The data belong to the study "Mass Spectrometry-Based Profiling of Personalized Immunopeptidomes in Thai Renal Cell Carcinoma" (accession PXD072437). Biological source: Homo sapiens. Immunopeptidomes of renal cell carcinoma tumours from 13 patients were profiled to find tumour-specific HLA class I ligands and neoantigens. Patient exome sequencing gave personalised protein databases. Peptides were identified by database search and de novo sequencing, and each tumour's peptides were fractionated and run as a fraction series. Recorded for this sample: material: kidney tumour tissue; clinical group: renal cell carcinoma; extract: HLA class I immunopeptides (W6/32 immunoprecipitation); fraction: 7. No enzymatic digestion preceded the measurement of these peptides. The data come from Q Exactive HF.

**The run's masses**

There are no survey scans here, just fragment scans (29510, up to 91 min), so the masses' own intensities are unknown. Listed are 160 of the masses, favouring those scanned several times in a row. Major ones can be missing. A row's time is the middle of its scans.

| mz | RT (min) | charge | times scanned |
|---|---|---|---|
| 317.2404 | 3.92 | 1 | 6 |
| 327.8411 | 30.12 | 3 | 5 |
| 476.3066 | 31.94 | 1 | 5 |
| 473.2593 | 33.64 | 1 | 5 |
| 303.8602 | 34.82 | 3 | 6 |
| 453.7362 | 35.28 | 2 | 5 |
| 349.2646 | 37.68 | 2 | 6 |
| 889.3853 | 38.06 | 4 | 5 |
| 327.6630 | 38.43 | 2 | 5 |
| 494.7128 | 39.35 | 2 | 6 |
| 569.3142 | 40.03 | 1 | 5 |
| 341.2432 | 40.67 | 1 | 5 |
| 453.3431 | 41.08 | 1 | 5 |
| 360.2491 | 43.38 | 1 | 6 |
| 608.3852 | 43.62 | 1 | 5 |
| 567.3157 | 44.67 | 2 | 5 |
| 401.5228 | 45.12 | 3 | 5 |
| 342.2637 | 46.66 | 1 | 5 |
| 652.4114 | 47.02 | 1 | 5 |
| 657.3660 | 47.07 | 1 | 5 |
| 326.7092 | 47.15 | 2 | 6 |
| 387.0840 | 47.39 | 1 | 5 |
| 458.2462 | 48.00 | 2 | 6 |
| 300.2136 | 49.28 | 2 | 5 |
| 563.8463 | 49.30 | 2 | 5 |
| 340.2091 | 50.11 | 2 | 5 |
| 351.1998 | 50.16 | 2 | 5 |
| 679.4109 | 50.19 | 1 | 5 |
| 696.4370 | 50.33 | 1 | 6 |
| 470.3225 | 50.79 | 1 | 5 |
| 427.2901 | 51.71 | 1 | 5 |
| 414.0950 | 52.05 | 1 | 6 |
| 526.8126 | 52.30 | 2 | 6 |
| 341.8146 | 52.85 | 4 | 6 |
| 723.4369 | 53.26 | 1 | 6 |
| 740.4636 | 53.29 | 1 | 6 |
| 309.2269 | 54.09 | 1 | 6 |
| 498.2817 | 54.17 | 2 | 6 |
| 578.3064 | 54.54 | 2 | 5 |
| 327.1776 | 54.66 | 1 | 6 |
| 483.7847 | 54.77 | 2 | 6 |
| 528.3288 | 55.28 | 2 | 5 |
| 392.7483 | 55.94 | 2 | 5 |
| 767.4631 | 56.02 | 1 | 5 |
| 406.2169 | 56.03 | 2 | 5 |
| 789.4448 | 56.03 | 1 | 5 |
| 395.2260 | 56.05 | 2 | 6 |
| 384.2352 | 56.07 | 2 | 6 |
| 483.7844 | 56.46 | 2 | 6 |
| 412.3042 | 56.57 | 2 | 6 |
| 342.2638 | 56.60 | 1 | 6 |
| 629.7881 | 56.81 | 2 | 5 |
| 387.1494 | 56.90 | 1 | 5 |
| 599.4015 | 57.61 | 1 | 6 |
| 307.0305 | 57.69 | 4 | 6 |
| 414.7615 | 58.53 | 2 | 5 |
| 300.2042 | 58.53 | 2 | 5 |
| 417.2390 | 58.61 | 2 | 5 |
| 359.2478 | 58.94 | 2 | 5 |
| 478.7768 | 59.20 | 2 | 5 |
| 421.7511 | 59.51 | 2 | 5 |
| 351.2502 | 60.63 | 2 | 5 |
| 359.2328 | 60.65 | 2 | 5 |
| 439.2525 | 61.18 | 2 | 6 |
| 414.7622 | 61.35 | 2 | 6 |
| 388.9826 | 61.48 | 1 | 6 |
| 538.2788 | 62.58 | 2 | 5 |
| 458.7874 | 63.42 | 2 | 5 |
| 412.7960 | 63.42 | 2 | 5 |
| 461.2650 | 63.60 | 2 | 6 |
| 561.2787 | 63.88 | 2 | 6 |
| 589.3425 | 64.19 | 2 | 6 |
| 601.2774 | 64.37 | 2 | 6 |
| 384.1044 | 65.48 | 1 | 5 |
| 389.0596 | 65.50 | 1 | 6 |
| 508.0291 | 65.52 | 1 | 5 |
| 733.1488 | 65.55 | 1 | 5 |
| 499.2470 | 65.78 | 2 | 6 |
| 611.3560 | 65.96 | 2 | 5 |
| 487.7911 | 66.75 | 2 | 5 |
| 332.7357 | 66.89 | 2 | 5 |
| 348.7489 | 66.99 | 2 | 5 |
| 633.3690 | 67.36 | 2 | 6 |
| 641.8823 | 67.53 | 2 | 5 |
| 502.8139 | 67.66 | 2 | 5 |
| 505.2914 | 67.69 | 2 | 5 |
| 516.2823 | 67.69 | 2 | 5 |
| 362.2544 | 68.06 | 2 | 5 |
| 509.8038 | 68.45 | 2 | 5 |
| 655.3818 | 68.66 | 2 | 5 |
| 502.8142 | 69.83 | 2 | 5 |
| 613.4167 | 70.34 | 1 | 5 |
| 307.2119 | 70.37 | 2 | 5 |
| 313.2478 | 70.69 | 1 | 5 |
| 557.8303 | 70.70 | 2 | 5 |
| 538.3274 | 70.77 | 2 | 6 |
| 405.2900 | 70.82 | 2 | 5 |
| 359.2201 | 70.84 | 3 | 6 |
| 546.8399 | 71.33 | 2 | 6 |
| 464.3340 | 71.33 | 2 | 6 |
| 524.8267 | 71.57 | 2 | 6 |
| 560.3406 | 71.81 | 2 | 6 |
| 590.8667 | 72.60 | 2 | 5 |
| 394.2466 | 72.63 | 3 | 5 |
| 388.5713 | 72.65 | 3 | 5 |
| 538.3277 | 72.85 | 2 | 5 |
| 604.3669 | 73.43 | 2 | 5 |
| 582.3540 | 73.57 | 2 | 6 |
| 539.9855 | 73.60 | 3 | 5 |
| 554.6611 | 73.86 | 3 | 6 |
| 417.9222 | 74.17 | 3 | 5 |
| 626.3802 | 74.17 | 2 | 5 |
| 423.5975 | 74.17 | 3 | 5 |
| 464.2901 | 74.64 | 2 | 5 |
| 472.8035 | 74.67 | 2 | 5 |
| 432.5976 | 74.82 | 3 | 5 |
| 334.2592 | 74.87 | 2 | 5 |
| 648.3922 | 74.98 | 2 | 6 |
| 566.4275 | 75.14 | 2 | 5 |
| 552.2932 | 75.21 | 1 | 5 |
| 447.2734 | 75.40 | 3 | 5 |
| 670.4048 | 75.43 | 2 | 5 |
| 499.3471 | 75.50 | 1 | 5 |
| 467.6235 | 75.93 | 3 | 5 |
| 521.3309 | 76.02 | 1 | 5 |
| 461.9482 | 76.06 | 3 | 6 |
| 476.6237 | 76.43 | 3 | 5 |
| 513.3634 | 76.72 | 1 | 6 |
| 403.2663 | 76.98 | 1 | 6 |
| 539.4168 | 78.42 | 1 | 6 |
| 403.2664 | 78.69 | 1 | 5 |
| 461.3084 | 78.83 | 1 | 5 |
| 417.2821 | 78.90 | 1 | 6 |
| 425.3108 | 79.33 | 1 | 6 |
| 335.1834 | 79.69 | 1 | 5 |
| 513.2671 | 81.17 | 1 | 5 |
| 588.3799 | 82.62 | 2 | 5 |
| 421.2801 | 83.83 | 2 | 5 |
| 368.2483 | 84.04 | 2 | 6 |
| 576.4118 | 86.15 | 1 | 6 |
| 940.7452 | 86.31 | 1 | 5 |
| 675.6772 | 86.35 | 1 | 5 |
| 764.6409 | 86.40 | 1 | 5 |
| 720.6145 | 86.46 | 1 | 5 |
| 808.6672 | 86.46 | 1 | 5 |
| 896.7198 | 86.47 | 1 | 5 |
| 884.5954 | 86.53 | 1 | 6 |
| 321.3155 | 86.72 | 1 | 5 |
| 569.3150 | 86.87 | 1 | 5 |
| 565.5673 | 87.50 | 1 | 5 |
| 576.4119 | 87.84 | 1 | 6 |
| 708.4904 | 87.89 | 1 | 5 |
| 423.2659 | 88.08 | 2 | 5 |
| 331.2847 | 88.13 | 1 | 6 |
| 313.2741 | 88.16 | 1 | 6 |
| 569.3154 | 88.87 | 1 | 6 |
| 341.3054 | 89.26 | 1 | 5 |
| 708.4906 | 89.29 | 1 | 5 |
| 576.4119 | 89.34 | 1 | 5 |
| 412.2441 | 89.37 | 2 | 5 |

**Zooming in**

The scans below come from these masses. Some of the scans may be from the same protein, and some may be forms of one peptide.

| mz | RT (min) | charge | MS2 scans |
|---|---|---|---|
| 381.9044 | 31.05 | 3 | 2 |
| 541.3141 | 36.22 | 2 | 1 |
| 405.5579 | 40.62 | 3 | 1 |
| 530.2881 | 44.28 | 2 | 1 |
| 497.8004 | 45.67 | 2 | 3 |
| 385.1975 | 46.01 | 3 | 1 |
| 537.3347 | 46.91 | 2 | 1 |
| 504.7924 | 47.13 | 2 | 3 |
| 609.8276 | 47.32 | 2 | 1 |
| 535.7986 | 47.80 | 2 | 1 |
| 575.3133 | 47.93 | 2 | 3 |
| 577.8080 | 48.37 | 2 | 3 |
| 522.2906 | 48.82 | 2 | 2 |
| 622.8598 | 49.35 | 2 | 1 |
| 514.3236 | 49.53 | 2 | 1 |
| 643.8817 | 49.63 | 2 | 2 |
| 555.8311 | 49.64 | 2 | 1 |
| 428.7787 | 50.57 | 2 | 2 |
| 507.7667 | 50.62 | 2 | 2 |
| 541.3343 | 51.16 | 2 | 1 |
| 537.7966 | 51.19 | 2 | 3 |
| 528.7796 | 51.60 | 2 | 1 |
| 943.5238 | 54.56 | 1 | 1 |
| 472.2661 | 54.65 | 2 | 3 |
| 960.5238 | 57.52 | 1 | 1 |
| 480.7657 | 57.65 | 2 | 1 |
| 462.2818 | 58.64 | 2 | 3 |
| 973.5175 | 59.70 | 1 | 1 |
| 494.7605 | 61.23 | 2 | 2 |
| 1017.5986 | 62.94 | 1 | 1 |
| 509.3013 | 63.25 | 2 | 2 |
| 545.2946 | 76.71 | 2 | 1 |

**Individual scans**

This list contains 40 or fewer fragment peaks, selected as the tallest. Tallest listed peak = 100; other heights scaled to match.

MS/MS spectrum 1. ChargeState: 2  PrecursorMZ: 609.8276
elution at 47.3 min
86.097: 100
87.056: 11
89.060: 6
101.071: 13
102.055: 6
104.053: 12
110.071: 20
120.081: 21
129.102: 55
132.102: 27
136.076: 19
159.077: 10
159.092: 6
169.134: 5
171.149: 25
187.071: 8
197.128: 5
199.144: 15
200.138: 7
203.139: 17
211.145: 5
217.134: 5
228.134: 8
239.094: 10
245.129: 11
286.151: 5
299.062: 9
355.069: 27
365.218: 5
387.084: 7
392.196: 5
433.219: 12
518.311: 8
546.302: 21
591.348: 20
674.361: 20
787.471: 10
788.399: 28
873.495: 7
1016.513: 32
Top hit: REFLQNLDAL 99%
From: Guanylate cyclase soluble subunit beta-1 (GUCY1B1, Q02153)
Peak annotations: y1 at 132.10; y2 at 203.14; b2 at 286.15; b3 at 433.22; b4 at 546.30; b5 at 674.36; b6 at 788.40; b8 at 1016.51; a4 at 518.31; int(DA-CO) at 159.08; int(DA) at 187.07; int(NL-CO) at 200.14; int(NL) at 228.13; imm L/I at 86.10; imm N at 87.06; imm Q at 101.07; imm E at 102.06; imm F at 120.08

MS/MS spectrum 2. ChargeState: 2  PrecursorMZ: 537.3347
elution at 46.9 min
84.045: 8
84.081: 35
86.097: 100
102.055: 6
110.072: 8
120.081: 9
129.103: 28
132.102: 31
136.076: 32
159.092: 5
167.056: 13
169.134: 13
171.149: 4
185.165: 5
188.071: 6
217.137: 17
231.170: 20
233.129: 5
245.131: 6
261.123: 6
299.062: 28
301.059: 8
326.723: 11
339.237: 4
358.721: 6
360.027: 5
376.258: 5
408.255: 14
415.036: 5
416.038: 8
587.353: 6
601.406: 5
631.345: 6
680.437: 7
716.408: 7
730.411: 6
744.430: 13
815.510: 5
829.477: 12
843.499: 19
Top hit: YPLKEIVVI 99%
From: Isoleucine--tRNA ligase, cytoplasmic (IARS1, P41252)
Peak annotations: y1 at 132.10; y2 at 231.17; b2 at 261.12; b5 at 631.35; b6 at 744.43; b7 at 843.50; a2 at 233.13; int(PLK) at 339.24; int(PLKEIV) at 680.44; imm E-H2O at 84.05; imm K-NH3 at 84.08; imm L/I at 86.10; imm E at 102.06; imm Y at 136.08

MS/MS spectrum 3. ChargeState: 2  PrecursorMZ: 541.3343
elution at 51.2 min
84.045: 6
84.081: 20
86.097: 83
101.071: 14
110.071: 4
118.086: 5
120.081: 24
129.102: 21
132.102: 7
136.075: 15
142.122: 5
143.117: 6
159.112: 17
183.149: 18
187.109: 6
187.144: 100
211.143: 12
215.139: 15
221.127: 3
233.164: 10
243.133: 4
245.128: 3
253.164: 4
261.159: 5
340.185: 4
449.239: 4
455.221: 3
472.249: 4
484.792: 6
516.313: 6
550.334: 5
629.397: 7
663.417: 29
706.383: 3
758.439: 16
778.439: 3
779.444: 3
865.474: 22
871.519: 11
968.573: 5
Top hit: LPLEIVERI 90%; alternatively IPLEIQKLQ 5%
From: Endothelial lipase (LIPG, Q9Y5X9)
Peak annotations (first sequence): y1 at 132.10; y4 at 516.31; y5 at 629.40; y6 at 758.44; y7 at 871.52; y8 at 968.57; y8++ at 484.79; b2 at 211.14; a2 at 183.15; int(PLE) at 340.19; imm E-H2O at 84.05; imm L/I at 86.10

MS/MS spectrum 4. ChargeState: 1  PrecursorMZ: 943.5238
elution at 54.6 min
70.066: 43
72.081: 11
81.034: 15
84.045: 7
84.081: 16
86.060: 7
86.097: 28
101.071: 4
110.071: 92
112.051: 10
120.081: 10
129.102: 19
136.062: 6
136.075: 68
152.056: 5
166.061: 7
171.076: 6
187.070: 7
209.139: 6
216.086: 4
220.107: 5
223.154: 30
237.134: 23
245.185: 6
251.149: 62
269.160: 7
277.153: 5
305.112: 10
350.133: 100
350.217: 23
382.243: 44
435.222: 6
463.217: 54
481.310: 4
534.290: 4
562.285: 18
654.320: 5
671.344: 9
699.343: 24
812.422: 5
Top hit: DAYLVHLI 98%
From: Probable ATP-dependent RNA helicase DDX49 (DDX49, Q9Y6V7)
Peak annotations: y2 at 245.19; y3 at 382.24; y4 at 481.31; b2 at 187.07; b3 at 350.13; b4 at 463.22; b5 at 562.29; b6 at 699.34; b7 at 812.42; a4 at 435.22; a5 at 534.29; a6 at 671.34; int(VH-CO) at 209.14; int(HL-CO) at 223.15; int(VH) at 237.13; int(HL) at 251.15; int(YL) at 277.15; int(LVH) at 350.22; imm V at 72.08; imm L/I at 86.10; imm H at 110.07; imm Y at 136.08

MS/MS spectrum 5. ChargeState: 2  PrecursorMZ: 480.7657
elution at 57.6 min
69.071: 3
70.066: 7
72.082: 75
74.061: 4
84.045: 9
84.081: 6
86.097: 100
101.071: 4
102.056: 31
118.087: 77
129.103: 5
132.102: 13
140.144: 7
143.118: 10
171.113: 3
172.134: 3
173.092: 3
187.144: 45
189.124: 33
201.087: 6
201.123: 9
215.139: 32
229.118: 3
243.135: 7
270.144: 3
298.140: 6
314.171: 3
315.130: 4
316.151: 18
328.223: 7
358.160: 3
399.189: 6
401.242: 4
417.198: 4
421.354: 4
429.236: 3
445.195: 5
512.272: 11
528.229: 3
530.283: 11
Top hit: SLDTLLEAV 85%; alternatively other 15%
Peak annotations: y1 at 118.09; y2 at 189.12; b2 at 201.12; b3 at 316.15; b4 at 417.20; b5 at 530.28; y2-H2O at 171.11; b3-H2O at 298.14; b4-H2O at 399.19; b5-H2O at 512.27; int(EA-CO) at 173.09; int(TL-CO) at 187.14; int(EA) at 201.09; int(TL) at 215.14; int(LD) at 229.12; int(LE) at 243.14; int(LEA) at 314.17; int(TLL) at 328.22; imm V at 72.08; imm T at 74.06; imm E-H2O at 84.05; imm L/I at 86.10; imm E at 102.06

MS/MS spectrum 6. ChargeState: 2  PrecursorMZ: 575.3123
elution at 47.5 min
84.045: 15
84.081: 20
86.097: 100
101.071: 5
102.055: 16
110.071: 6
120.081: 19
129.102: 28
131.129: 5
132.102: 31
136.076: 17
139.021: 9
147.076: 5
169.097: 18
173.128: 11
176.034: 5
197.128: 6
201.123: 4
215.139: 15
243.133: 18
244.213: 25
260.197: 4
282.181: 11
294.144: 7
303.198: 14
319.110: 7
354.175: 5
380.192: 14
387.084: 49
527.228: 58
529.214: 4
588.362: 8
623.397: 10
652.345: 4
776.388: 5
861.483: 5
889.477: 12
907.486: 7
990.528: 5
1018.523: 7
Top hit: LELRTFEEL 90%
From: Cell division cycle 5-like protein (CDC5L, Q99459)
Peak annotations: y1 at 132.10; y7 at 907.49; b2 at 243.13; b7 at 889.48; b8 at 1018.52; y6-H2O at 776.39; a2 at 215.14; a7 at 861.48; a8 at 990.53; imm E-H2O at 84.05; imm L/I at 86.10; imm E at 102.06; imm F at 120.08

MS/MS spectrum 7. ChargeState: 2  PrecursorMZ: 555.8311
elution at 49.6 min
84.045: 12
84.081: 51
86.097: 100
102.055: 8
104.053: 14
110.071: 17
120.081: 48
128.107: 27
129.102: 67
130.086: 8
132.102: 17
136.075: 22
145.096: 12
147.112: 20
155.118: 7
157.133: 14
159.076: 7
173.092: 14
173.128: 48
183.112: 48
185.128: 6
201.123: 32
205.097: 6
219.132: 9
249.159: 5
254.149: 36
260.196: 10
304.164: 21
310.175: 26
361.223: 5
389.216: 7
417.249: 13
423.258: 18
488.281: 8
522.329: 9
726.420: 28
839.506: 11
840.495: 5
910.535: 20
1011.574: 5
Top hit: VTALGFVLYK 99%
From: Amine oxidase [flavin-containing] A (MAOA, P21397)
Peak annotations: y1 at 147.11; y2 at 310.18; y3 at 423.26; y4 at 522.33; y6 at 726.42; y7 at 839.51; y8 at 910.54; y9 at 1011.57; b2 at 201.12; y1-H2O at 129.10; y1-NH3 at 130.09; b2-H2O at 183.11; b3-H2O at 254.15; a2 at 173.13; int(TA-CO) at 145.10; int(AL-CO) at 157.13; int(TA) at 173.09; int(AL) at 185.13; int(GF) at 205.10; int(GFV) at 304.16; int(ALGF) at 389.22; int(LGFV) at 417.25; imm K-NH3 at 84.08; imm L/I at 86.10; imm F at 120.08; imm Y at 136.08

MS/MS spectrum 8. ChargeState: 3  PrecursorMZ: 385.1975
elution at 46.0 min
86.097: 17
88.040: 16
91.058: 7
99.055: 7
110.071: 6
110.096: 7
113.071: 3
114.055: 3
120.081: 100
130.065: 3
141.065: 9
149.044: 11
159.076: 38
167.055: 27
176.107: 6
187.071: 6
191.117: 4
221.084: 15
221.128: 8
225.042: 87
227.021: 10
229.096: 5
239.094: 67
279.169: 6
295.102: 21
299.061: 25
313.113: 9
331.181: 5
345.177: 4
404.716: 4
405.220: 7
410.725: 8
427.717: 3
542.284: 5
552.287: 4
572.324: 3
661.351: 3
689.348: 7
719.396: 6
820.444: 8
Top hit: DAFTFRHFL 99%
From: Kelch-like protein 26 (KLHL26, Q53HC5)
Peak annotations: y2 at 279.17; y4 at 572.32; y5 at 719.40; y6 at 820.44; y6++ at 410.73; b2 at 187.07; a1 at 88.04; a2 at 159.08; int(TFR) at 405.22; int(TFRH) at 542.28; int(FTFR) at 552.29; imm L/I at 86.10; imm H at 110.07; imm F at 120.08

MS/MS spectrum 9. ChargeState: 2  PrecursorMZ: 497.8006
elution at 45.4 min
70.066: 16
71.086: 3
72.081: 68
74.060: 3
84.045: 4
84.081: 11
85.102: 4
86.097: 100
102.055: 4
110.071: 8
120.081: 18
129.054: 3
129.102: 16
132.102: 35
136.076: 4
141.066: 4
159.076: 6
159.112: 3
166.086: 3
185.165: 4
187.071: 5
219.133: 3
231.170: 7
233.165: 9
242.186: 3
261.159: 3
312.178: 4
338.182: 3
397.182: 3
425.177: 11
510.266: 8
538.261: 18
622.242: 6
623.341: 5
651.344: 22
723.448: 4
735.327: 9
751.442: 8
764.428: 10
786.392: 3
Top hit: TVHLEIGLL 35%; alternatively AESHIILVL 15%; alternatively GTLPPNALVI 5%; alternatively other 45%
From: B9 domain-containing protein 2 (B9D2, Q9BPU9), if the peptide is right
Peak annotations (first sequence): y1 at 132.10; b3 at 338.18; a1 at 74.06; imm V at 72.08; imm E-H2O at 84.05; imm L/I at 86.10; imm E at 102.06; imm H at 110.07

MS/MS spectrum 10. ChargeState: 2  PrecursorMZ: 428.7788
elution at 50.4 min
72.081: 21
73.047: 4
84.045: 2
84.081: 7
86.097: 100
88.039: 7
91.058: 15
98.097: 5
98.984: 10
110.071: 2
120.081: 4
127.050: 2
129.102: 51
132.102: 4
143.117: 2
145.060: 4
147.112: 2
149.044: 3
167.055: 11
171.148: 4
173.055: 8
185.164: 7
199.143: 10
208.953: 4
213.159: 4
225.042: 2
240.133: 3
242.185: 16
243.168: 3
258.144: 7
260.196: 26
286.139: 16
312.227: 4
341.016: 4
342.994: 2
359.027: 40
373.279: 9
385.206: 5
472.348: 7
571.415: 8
Top hit: DGLVVLKI 99%
From: Eukaryotic translation initiation factor 3 subunit H (EIF3H, O15372)
Peak annotations: y1 at 132.10; y2 at 260.20; y3 at 373.28; y4 at 472.35; y5 at 571.42; b2 at 173.06; b3 at 286.14; b4 at 385.21; y2-H2O at 242.19; y2-NH3 at 243.17; a1 at 88.04; a2 at 145.06; a3 at 258.14; int(VV-CO) at 171.15; int(LV-CO) at 185.16; int(VV) at 199.14; int(LV) at 213.16; int(LVV) at 312.23; imm V at 72.08; imm K-NH3 at 84.08; imm L/I at 86.10

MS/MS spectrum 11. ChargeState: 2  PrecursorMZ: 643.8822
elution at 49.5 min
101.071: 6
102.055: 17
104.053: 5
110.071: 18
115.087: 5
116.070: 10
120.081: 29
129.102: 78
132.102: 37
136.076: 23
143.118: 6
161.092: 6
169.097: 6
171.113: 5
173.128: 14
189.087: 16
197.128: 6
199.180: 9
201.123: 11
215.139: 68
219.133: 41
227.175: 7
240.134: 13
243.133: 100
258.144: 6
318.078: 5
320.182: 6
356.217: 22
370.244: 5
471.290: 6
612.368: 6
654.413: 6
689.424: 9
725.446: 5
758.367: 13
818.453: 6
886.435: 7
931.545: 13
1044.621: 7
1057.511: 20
Top hit: LEILEKGLATSL 99%
From: Spartin (SPART, Q8N0X7)
Peak annotations: y1 at 132.10; y2 at 219.13; y3 at 320.18; y7 at 689.42; y8 at 818.45; y9 at 931.55; y10 at 1044.62; b2 at 243.13; b3 at 356.22; y2-H2O at 201.12; a2 at 215.14; int(GL-CO) at 143.12; int(TS-CO) at 161.09; int(GL) at 171.11; int(TS) at 189.09; int(IL-CO) at 199.18; int(IL) at 227.18; int(EK-H2O) at 240.13; int(EK) at 258.14; int(KGLA) at 370.24; imm E at 102.06

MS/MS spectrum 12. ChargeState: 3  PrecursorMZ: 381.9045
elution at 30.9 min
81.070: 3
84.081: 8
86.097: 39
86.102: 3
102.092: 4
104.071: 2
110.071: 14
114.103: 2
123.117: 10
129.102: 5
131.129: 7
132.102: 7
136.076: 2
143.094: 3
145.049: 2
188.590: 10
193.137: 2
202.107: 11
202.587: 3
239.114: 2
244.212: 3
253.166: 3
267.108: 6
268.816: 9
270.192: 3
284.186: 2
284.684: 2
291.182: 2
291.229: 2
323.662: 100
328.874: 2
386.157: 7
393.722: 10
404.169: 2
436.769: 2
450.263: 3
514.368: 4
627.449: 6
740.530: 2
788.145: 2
Top hit: HEHLIRLLL 99%
From: O-phosphoseryl-tRNA(Sec) selenium transferase (SEPSECS, Q9HD40)
Peak annotations: y1 at 132.10; y4 at 514.37; y5 at 627.45; y6 at 740.53; b2 at 267.11; b3 at 404.17; b3++ at 202.59; b6++ at 393.72; b7++ at 450.26; b3-H2O at 386.16; a2 at 239.11; imm L/I at 86.10; imm H at 110.07

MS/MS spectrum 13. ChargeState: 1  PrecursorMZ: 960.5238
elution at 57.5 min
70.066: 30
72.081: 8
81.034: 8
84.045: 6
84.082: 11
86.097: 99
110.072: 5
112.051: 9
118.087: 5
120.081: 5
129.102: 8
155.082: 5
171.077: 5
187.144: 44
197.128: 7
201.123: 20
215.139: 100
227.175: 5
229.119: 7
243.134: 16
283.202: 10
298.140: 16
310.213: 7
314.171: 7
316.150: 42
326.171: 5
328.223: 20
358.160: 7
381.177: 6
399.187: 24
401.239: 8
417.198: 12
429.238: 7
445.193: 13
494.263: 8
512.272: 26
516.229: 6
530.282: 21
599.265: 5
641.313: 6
Same neutral mass as scan 5, in a different charge state and at about the same time. Recurring here: that scan's b2, b3, b4, b5 and y1.
Top hit: SLDTLLEAV 90%
Peak annotations: y1 at 118.09; b2 at 201.12; b3 at 316.15; b4 at 417.20; b5 at 530.28; b4-H2O at 399.19; b5-H2O at 512.27; int(TLL-H2O) at 310.21; int(LEA) at 314.17; int(TLL) at 328.22; imm V at 72.08; imm E-H2O at 84.05; imm L/I at 86.10

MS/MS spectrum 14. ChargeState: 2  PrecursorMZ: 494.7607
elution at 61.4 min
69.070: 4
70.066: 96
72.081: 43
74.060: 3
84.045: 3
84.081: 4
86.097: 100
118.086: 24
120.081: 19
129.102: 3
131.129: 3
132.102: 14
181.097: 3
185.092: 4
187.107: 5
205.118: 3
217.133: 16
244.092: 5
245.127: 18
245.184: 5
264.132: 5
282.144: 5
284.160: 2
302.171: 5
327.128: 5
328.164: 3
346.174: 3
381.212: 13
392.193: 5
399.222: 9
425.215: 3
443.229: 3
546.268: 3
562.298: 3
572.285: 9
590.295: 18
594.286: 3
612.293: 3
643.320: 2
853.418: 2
Top hit: FPFPTPPSV 99%
From: Probable ATP-dependent RNA helicase DHX37 (DHX37, Q8IY37)
Peak annotations: y1 at 118.09; y2 at 205.12; y3 at 302.17; y4 at 399.22; b2 at 245.13; b3 at 392.19; b5 at 590.30; y2-H2O at 187.11; y3-H2O at 284.16; y4-H2O at 381.21; b5-H2O at 572.29; b8-H2O at 853.42; a2 at 217.13; a5 at 562.30; int(PS) at 185.09; int(PPS-H2O) at 264.13; int(PPS) at 282.14; int(FPT-H2O) at 328.16; int(FPT) at 346.17; int(PFPT) at 443.23; imm P at 70.07; imm V at 72.08; imm T at 74.06; imm F at 120.08

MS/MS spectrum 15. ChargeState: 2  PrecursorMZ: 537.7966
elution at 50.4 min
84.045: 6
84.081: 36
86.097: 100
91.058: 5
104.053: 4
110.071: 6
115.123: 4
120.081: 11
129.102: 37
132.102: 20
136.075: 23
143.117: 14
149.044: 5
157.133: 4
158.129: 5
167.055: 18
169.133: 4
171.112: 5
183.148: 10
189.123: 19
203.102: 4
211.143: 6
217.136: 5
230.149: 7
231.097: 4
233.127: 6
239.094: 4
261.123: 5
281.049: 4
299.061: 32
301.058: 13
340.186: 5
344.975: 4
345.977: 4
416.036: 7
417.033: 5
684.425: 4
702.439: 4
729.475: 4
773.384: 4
Top hit: KEMDLVGLGL 90%
From: ATP-dependent RNA helicase DDX54 (DDX54, Q8TDD1)
Peak annotations: y1 at 132.10; y2 at 189.12; b7 at 773.38; y2-H2O at 171.11; a2 at 230.15; imm E-H2O at 84.05; imm K-NH3 at 84.08; imm L/I at 86.10; imm M at 104.05

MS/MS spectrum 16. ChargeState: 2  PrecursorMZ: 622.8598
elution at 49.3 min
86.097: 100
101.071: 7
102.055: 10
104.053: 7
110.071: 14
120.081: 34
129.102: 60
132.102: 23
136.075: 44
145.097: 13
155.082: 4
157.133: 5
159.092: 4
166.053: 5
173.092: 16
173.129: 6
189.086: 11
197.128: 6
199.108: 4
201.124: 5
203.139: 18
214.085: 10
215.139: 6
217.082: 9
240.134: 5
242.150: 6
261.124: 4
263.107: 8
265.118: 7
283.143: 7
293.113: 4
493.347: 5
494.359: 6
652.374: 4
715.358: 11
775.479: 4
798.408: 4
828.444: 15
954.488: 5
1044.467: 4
Top hit: SEEKLQILTAL 99%
From: Tyrosine-protein kinase BAZ1B (BAZ1B, Q9UIG0)
Peak annotations: y1 at 132.10; y2 at 203.14; b2 at 217.08; b6 at 715.36; b7 at 828.44; a2 at 189.09; imm L/I at 86.10; imm Q at 101.07; imm E at 102.06

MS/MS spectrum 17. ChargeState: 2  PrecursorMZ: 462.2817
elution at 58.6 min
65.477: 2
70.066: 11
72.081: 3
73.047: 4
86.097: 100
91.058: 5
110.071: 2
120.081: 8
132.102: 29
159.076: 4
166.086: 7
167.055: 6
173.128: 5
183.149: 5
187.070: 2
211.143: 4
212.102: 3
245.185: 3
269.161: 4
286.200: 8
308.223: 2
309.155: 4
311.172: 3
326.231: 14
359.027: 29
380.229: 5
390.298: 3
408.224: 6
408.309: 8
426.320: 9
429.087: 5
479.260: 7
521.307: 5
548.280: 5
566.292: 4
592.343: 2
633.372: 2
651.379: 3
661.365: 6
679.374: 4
Top hit: NPVPASLLL 95%
From: BCL-6 corepressor-like protein 1 (BCORL1, Q5H9F3)
Peak annotations: y1 at 132.10; y2 at 245.19; b2 at 212.10; b3 at 311.17; b4 at 408.22; b5 at 479.26; b6 at 566.29; b7 at 679.37; b6-H2O at 548.28; b7-H2O at 661.37; a4 at 380.23; a7 at 651.38; int(AS) at 159.08; imm P at 70.07; imm V at 72.08; imm L/I at 86.10

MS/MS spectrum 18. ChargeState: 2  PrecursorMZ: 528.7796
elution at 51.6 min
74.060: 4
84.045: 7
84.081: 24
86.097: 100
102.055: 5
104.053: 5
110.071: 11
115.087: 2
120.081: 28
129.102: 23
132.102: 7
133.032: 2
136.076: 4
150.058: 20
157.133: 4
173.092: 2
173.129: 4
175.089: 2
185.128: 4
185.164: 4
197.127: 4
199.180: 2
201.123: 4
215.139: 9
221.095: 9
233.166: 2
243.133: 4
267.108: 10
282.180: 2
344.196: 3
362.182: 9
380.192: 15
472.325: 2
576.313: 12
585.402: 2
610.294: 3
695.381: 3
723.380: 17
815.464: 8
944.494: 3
Top hit: HEIPVFIAM 99%
From: H(+)/Cl(-) exchange transporter 7 (CLCN7, P51798)
Peak annotations: y1 at 150.06; y2 at 221.10; b2 at 267.11; b3 at 380.19; b5 at 576.31; b6 at 723.38; b3-H2O at 362.18; a6 at 695.38; int(IA-CO) at 157.13; int(IA) at 185.13; int(PV) at 197.13; int(EI-CO) at 215.14; int(EI) at 243.13; int(PVF) at 344.20; imm E-H2O at 84.05; imm L/I at 86.10; imm E at 102.06; imm M at 104.05; imm H at 110.07; imm F at 120.08

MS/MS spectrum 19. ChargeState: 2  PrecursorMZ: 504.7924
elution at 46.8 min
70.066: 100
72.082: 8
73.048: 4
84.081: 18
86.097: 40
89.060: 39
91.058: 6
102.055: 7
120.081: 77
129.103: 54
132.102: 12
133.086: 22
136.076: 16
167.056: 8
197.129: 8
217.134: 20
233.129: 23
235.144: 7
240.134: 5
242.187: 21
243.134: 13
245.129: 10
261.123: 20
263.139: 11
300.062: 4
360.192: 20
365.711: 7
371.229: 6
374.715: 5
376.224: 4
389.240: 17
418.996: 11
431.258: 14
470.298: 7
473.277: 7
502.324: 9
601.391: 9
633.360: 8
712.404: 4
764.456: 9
Top hit: FPYVLKEI 99%
From: Testis-expressed protein 10 (TEX10, Q9NXF1)
Peak annotations: y1 at 132.10; y3 at 389.24; y4 at 502.32; y5 at 601.39; y6 at 764.46; y7++ at 431.26; b2 at 245.13; y2-H2O at 243.13; y3-H2O at 371.23; a2 at 217.13; int(PY-CO) at 233.13; int(YV-CO) at 235.14; int(LK) at 242.19; int(PY) at 261.12; int(YV) at 263.14; int(PYV) at 360.19; int(YVL) at 376.22; int(VLKE) at 470.30; int(PYVL) at 473.28; imm P at 70.07; imm V at 72.08; imm K-NH3 at 84.08; imm L/I at 86.10; imm E at 102.06; imm F at 120.08; imm Y at 136.08

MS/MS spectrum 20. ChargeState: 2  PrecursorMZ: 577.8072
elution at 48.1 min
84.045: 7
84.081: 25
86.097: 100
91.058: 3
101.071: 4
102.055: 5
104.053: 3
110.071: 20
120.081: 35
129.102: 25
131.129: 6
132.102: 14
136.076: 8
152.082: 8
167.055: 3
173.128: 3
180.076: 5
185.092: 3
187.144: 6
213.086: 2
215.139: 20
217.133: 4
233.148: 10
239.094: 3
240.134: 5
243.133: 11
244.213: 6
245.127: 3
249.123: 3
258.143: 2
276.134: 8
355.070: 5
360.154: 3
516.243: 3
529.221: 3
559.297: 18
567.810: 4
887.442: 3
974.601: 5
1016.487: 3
Top hit: IEEKFQFTL 90%
From: PIH1 domain-containing protein 2 (PIH1D2, Q8WWB5)
Peak annotations: y1 at 132.10; y2 at 233.15; b2 at 243.13; a2 at 215.14; int(EK-H2O) at 240.13; int(FT) at 249.12; int(EK) at 258.14; int(FQ) at 276.13; imm E-H2O at 84.05; imm K-NH3 at 84.08; imm L/I at 86.10; imm Q at 101.07; imm E at 102.06; imm F at 120.08

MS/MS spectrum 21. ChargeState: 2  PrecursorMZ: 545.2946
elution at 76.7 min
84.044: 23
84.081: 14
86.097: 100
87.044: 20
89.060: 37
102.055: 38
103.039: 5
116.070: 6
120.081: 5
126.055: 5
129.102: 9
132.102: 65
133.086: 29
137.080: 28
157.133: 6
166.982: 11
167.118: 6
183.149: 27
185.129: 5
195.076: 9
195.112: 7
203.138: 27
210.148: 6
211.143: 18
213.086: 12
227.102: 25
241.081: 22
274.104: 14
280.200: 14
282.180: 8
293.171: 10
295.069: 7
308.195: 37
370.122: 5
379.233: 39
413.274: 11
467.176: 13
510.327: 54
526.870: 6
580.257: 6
Top hit: (-17.03)-QEEPLPPLAL 99%
From: GRB10-interacting GYF protein 2 (GIGYF2, Q6Y7W6)
Peak annotations: y1 at 132.10; y2 at 203.14; y4 at 413.27; y5 at 510.33; b2 at 241.08; b3 at 370.12; b4 at 467.18; b5 at 580.26; y2-H2O at 185.13; a1 at 84.04; a2 at 213.09; int(PP-CO) at 167.12; int(PL-CO) at 183.15; int(PP) at 195.11; int(PL) at 211.14; int(EP) at 227.10; int(PLA) at 282.18; int(PLP) at 308.20; int(PPLA) at 379.23; imm L/I at 86.10; imm E at 102.06

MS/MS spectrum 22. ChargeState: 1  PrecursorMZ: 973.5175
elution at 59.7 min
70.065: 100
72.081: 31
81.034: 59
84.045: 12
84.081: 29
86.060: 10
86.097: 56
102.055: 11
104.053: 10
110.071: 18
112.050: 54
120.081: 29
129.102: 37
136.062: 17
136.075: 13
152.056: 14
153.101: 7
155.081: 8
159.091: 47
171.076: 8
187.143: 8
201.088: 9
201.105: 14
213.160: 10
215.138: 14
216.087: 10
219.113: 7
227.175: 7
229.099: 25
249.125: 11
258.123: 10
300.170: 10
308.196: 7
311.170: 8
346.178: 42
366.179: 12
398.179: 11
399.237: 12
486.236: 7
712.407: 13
Top hit: VLWAGTPMV 95%
From: UDP-N-acetylglucosamine--peptide N-acetylglucosaminyltransferase 110 kDa subunit (OGT, O15294)
Peak annotations: y2 at 249.13; y3 at 346.18; b2 at 213.16; b3 at 399.24; y5-H2O at 486.24; imm P at 70.07; imm V at 72.08; imm L/I at 86.10; imm M at 104.05; imm W at 159.09

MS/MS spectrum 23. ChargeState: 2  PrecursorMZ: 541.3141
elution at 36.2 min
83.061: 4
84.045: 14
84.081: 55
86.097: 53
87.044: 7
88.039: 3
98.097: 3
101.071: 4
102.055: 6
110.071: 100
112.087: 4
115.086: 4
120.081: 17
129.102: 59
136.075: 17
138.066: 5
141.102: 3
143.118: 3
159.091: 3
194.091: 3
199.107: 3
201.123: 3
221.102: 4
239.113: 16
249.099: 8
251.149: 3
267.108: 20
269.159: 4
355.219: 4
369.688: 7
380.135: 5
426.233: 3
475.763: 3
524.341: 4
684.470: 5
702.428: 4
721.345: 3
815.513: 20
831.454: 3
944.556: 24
Top hit: HEMALRIVL 99%
From: tRNA (guanine(26)-N(2))-dimethyltransferase (TRMT1, Q9NXH9)
Peak annotations: y6 at 684.47; y7 at 815.51; y8 at 944.56; b2 at 267.11; b6++ at 369.69; b7++ at 426.23; b8++ at 475.76; b2-H2O at 249.10; b3-H2O at 380.14; b6-NH3 at 721.35; a2 at 239.11; imm E-H2O at 84.05; imm L/I at 86.10; imm E at 102.06; imm H at 110.07; imm R-NH3 at 112.09

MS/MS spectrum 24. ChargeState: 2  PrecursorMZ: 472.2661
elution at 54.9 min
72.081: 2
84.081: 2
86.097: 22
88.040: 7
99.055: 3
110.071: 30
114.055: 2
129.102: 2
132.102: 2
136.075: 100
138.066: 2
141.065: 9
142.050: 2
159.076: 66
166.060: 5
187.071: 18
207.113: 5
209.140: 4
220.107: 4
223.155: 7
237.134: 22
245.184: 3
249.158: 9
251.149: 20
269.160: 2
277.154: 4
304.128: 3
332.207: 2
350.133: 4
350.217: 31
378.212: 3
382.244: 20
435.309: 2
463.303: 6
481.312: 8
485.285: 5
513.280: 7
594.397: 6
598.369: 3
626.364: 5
The same neutral mass as scan 4, in a different charge state and at about the same time. Shared peaks include scan 4's b2, b3, y2, y3 and y4.
Top hit: DAYLVHLI 98%
From: Probable ATP-dependent RNA helicase DDX49 (DDX49, Q9Y6V7)
Peak annotations: y1 at 132.10; y2 at 245.18; y3 at 382.24; y4 at 481.31; y5 at 594.40; b2 at 187.07; b3 at 350.13; y4-H2O at 463.30; a1 at 88.04; a2 at 159.08; int(VH-CO) at 209.14; int(HL-CO) at 223.16; int(VH) at 237.13; int(YL-CO) at 249.16; int(HL) at 251.15; int(YL) at 277.15; int(LVH) at 350.22; int(YLVH) at 513.28; imm V at 72.08; imm L/I at 86.10; imm H at 110.07; imm Y at 136.08

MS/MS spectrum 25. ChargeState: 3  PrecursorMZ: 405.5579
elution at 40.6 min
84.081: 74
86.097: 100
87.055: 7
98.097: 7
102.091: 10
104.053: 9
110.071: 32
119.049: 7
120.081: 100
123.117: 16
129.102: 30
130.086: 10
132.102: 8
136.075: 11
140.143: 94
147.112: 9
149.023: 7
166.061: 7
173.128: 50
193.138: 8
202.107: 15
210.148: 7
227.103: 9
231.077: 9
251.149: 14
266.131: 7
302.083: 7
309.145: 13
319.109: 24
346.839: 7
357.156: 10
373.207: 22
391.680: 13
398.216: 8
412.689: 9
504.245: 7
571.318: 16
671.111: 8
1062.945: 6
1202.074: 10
Top hit: SLLHFIMPEK 90%
From: Chromodomain-helicase-DNA-binding protein 2 (CHD2, O14647) (or a close relative)
Peak annotations: y1 at 147.11; y3 at 373.21; y4 at 504.25; y1-H2O at 129.10; y1-NH3 at 130.09; a2 at 173.13; int(PE) at 227.10; int(LH) at 251.15; int(LHF) at 398.22; imm K-NH3 at 84.08; imm L/I at 86.10; imm M at 104.05; imm H at 110.07; imm F at 120.08

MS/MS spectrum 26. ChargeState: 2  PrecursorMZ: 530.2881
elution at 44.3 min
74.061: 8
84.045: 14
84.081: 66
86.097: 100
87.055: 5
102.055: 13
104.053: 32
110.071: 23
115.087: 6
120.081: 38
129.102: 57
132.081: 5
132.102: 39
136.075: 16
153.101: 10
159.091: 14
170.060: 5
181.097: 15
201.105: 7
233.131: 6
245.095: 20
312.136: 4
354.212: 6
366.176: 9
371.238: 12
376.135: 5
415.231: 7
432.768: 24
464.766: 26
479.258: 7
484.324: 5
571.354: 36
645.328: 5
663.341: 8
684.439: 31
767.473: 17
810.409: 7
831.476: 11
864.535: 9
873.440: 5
Top hit: MPM(+15.99)ISIPRV 95%
From: Phospholipid phosphatase-related protein type 5 (PLPPR5, Q32ZL2)
Peak annotations: y3 at 371.24; y4 at 484.32; y5 at 571.35; y6 at 684.44; y7 at 831.48; y8++ at 464.77; b3 at 376.14; y3-NH3 at 354.21; y7-CH4SO at 767.47; y8-CH4SO++ at 432.77; b3-CH4SO at 312.14; a2 at 201.11; imm L/I at 86.10; imm M at 104.05

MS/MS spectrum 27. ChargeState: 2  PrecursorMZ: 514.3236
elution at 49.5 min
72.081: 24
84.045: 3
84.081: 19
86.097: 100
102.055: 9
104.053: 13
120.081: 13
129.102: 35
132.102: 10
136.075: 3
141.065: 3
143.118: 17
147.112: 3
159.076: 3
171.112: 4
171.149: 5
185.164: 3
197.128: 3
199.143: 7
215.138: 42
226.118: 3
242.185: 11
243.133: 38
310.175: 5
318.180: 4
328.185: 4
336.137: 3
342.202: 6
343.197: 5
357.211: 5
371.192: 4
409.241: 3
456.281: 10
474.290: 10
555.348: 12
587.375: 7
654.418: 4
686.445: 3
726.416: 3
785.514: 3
Top hit: LEVVLKDVL 99%
From: Neprilysin (MME, P08473)
Peak annotations: y1 at 132.10; y4 at 474.29; y5 at 587.38; y6 at 686.45; y7 at 785.51; b2 at 243.13; b3 at 342.20; y3-H2O at 328.19; y4-H2O at 456.28; a2 at 215.14; int(VV-CO) at 171.15; int(VV) at 199.14; int(LK) at 242.19; int(KDV) at 343.20; int(LKD) at 357.21; imm V at 72.08; imm E-H2O at 84.05; imm K-NH3 at 84.08; imm L/I at 86.10; imm E at 102.06

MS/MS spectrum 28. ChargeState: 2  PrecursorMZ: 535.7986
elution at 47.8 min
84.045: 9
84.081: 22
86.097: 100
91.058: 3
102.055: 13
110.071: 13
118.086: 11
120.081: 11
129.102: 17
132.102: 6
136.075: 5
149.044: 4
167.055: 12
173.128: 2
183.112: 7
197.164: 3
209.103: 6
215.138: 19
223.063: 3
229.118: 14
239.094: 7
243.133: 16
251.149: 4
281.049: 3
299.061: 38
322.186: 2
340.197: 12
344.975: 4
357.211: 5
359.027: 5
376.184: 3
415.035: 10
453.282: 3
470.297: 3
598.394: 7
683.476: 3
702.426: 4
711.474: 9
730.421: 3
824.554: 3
Top hit: IEEFVIHAL 98%
From: Neurobeachin-like protein 1 (NBEAL1, Q6ZS30)
Peak annotations: y1 at 132.10; y3 at 340.20; y4 at 453.28; b2 at 243.13; y3-H2O at 322.19; a2 at 215.14; int(HA) at 209.10; int(IH) at 251.15; int(EFV) at 376.18; imm E-H2O at 84.05; imm L/I at 86.10; imm E at 102.06; imm H at 110.07; imm F at 120.08

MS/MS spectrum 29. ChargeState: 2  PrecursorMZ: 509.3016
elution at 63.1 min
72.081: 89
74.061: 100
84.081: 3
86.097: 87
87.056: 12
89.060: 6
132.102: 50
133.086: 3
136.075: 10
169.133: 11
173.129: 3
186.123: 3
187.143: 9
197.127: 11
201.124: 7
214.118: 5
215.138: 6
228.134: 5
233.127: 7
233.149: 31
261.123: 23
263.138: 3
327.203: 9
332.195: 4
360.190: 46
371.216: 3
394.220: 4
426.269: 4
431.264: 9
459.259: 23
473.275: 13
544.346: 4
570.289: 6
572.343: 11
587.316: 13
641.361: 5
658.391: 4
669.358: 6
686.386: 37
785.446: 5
Top hit: VPYVINVTL 99%
From: ATP-dependent RNA helicase DDX1 (DDX1, Q92499)
Peak annotations: y1 at 132.10; y2 at 233.15; b2 at 197.13; b3 at 360.19; b4 at 459.26; b5 at 572.34; b6 at 686.39; b7 at 785.45; y2-H2O at 215.14; b6-NH3 at 669.36; a2 at 169.13; a3 at 332.20; a4 at 431.26; a5 at 544.35; a6 at 658.39; int(VT-CO) at 173.13; int(NV-CO) at 186.12; int(VT) at 201.12; int(NV) at 214.12; int(IN) at 228.13; int(PY-CO) at 233.13; int(PY) at 261.12; int(YV) at 263.14; int(VIN) at 327.20; int(VINV) at 426.27; int(PYVI) at 473.28; int(PYVIN) at 587.32; imm V at 72.08; imm T at 74.06; imm L/I at 86.10; imm N at 87.06; imm Y at 136.08

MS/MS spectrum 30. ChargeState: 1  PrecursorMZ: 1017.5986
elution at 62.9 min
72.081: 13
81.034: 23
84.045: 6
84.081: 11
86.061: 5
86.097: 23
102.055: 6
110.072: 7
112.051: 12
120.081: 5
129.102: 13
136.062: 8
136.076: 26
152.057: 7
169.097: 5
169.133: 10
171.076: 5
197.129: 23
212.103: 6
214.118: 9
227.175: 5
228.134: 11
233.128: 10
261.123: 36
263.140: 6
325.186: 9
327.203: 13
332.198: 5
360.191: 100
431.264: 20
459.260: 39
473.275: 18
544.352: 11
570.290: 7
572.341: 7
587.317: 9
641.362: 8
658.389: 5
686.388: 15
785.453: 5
Same neutral mass as scan 29, at another charge and at about the same time. Shared peaks include scan 29's b2, b3, b4, b5, b6 and b7.
Top hit: VPYVINVTL 99%
From: ATP-dependent RNA helicase DDX1 (DDX1, Q92499)
Peak annotations: b2 at 197.13; b3 at 360.19; b4 at 459.26; b5 at 572.34; b6 at 686.39; b7 at 785.45; a2 at 169.13; a3 at 332.20; a4 at 431.26; a5 at 544.35; a6 at 658.39; int(NV) at 214.12; int(IN) at 228.13; int(PY-CO) at 233.13; int(PY) at 261.12; int(YV) at 263.14; int(VIN) at 327.20; int(PYVI) at 473.28; int(PYVIN) at 587.32; imm V at 72.08; imm L/I at 86.10; imm Y at 136.08

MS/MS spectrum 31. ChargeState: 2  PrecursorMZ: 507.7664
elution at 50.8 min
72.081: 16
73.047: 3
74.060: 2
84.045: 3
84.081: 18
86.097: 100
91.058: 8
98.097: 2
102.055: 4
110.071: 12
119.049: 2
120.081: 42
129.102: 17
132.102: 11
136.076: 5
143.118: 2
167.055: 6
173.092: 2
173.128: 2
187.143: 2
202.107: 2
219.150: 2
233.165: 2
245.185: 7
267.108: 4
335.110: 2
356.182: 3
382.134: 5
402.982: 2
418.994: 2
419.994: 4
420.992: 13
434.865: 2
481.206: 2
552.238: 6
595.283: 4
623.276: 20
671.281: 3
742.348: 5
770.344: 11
Top hit: HEDVAAFLL 99%
From: Ankyrin-3 (ANK3, Q12955)
Peak annotations: y1 at 132.10; y2 at 245.19; b2 at 267.11; b3 at 382.13; b4 at 481.21; b5 at 552.24; b6 at 623.28; b7 at 770.34; a6 at 595.28; a7 at 742.35; imm V at 72.08; imm E-H2O at 84.05; imm L/I at 86.10; imm E at 102.06; imm H at 110.07; imm F at 120.08

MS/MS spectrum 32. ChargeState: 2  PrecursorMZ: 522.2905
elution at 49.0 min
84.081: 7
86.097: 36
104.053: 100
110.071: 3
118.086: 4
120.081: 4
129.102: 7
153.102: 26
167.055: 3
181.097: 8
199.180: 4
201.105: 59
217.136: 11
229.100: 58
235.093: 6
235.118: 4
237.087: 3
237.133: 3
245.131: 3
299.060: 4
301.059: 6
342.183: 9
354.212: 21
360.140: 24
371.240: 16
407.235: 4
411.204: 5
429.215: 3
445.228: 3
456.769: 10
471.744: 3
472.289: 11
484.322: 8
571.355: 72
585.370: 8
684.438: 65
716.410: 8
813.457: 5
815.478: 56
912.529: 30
Against scan 26, this peptide measures about 16.00 Da lighter. The peaks in common include scan 26's y3, y4, y5 and y6. Moved by the same mass, divided by the ion's charge: that scan's b3 to 360.14, y7 to 815.48, y8++ to 456.77.
Top hit: MPMISIPRV 99%
From: Phospholipid phosphatase-related protein type 5 (PLPPR5, Q32ZL2)
Peak annotations: y1 at 118.09; y3 at 371.24; y4 at 484.32; y5 at 571.36; y6 at 684.44; y7 at 815.48; y8 at 912.53; y8++ at 456.77; b2 at 229.10; b3 at 360.14; y3-NH3 at 354.21; a2 at 201.11; int(MI-CO) at 217.14; int(MI) at 245.13; int(PMI) at 342.18; int(PMIS) at 429.22; imm L/I at 86.10; imm M at 104.05

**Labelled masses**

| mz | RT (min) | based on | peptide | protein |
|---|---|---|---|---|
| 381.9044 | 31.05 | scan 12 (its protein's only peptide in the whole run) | HEHLIRLLL | SEPSECS (rests on one peptide) |
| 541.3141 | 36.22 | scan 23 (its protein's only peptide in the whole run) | HEMALRIVL | TRMT1 (rests on one peptide) |
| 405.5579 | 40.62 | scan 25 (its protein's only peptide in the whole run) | SLLHFIMPEK | CHD2 (or a close relative) (rests on one peptide) |
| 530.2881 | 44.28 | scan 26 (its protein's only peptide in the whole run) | MPM(+15.99)ISIPRV | PLPPR5 (rests on one peptide) |
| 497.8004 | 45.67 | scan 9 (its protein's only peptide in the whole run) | TVHLEIGLL (only a guess) | B9D2, if the peptide is right (rests on one peptide) |
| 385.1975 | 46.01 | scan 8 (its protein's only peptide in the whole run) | DAFTFRHFL | KLHL26 (rests on one peptide) |
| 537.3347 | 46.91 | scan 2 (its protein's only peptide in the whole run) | YPLKEIVVI | IARS1 (rests on one peptide) |
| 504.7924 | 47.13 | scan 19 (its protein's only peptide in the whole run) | FPYVLKEI | TEX10 (rests on one peptide) |
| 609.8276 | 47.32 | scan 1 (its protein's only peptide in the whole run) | REFLQNLDAL | GUCY1B1 (rests on one peptide) |
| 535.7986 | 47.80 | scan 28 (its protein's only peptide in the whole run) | IEEFVIHAL | NBEAL1 (rests on one peptide) |
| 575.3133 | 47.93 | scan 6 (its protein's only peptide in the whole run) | LELRTFEEL | CDC5L (rests on one peptide) |
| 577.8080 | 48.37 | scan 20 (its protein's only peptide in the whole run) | IEEKFQFTL | PIH1D2 (rests on one peptide) |
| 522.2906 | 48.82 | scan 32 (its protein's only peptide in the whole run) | MPMISIPRV | PLPPR5 (rests on one peptide) |
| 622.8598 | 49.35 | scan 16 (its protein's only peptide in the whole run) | SEEKLQILTAL | BAZ1B (rests on one peptide) |
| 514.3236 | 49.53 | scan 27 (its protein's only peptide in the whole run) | LEVVLKDVL | MME (rests on one peptide) |
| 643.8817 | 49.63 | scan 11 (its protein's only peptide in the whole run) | LEILEKGLATSL | SPART (rests on one peptide) |
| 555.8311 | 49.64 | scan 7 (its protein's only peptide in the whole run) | VTALGFVLYK | MAOA (rests on one peptide) |
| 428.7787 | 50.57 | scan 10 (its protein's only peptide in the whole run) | DGLVVLKI | EIF3H (rests on one peptide) |
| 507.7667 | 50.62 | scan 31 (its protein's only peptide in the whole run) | HEDVAAFLL | ANK3 (rests on one peptide) |
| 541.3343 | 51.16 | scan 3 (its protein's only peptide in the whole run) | LPLEIVERI | LIPG (rests on one peptide) |
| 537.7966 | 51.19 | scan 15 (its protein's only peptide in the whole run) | KEMDLVGLGL | DDX54 (rests on one peptide) |
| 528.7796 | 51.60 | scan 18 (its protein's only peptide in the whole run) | HEIPVFIAM | CLCN7 (rests on one peptide) |
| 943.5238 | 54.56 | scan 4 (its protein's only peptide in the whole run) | DAYLVHLI | DDX49 (rests on one peptide) |
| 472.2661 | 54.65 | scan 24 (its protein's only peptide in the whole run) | DAYLVHLI | DDX49 (rests on one peptide) |
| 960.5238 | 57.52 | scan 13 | SLDTLLEAV | - |
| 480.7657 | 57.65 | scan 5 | SLDTLLEAV | - |
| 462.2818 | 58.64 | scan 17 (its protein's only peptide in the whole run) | NPVPASLLL | BCORL1 (rests on one peptide) |
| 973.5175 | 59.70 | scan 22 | VLWAGTPMV | OGT |
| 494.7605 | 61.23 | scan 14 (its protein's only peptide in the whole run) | FPFPTPPSV | DHX37 (rests on one peptide) |
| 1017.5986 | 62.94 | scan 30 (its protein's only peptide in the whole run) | VPYVINVTL | DDX1 (rests on one peptide) |
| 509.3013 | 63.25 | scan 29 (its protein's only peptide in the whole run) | VPYVINVTL | DDX1 (rests on one peptide) |
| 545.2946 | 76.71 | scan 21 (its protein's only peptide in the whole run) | (-17.03)-QEEPLPPLAL | GIGYF2 (rests on one peptide) |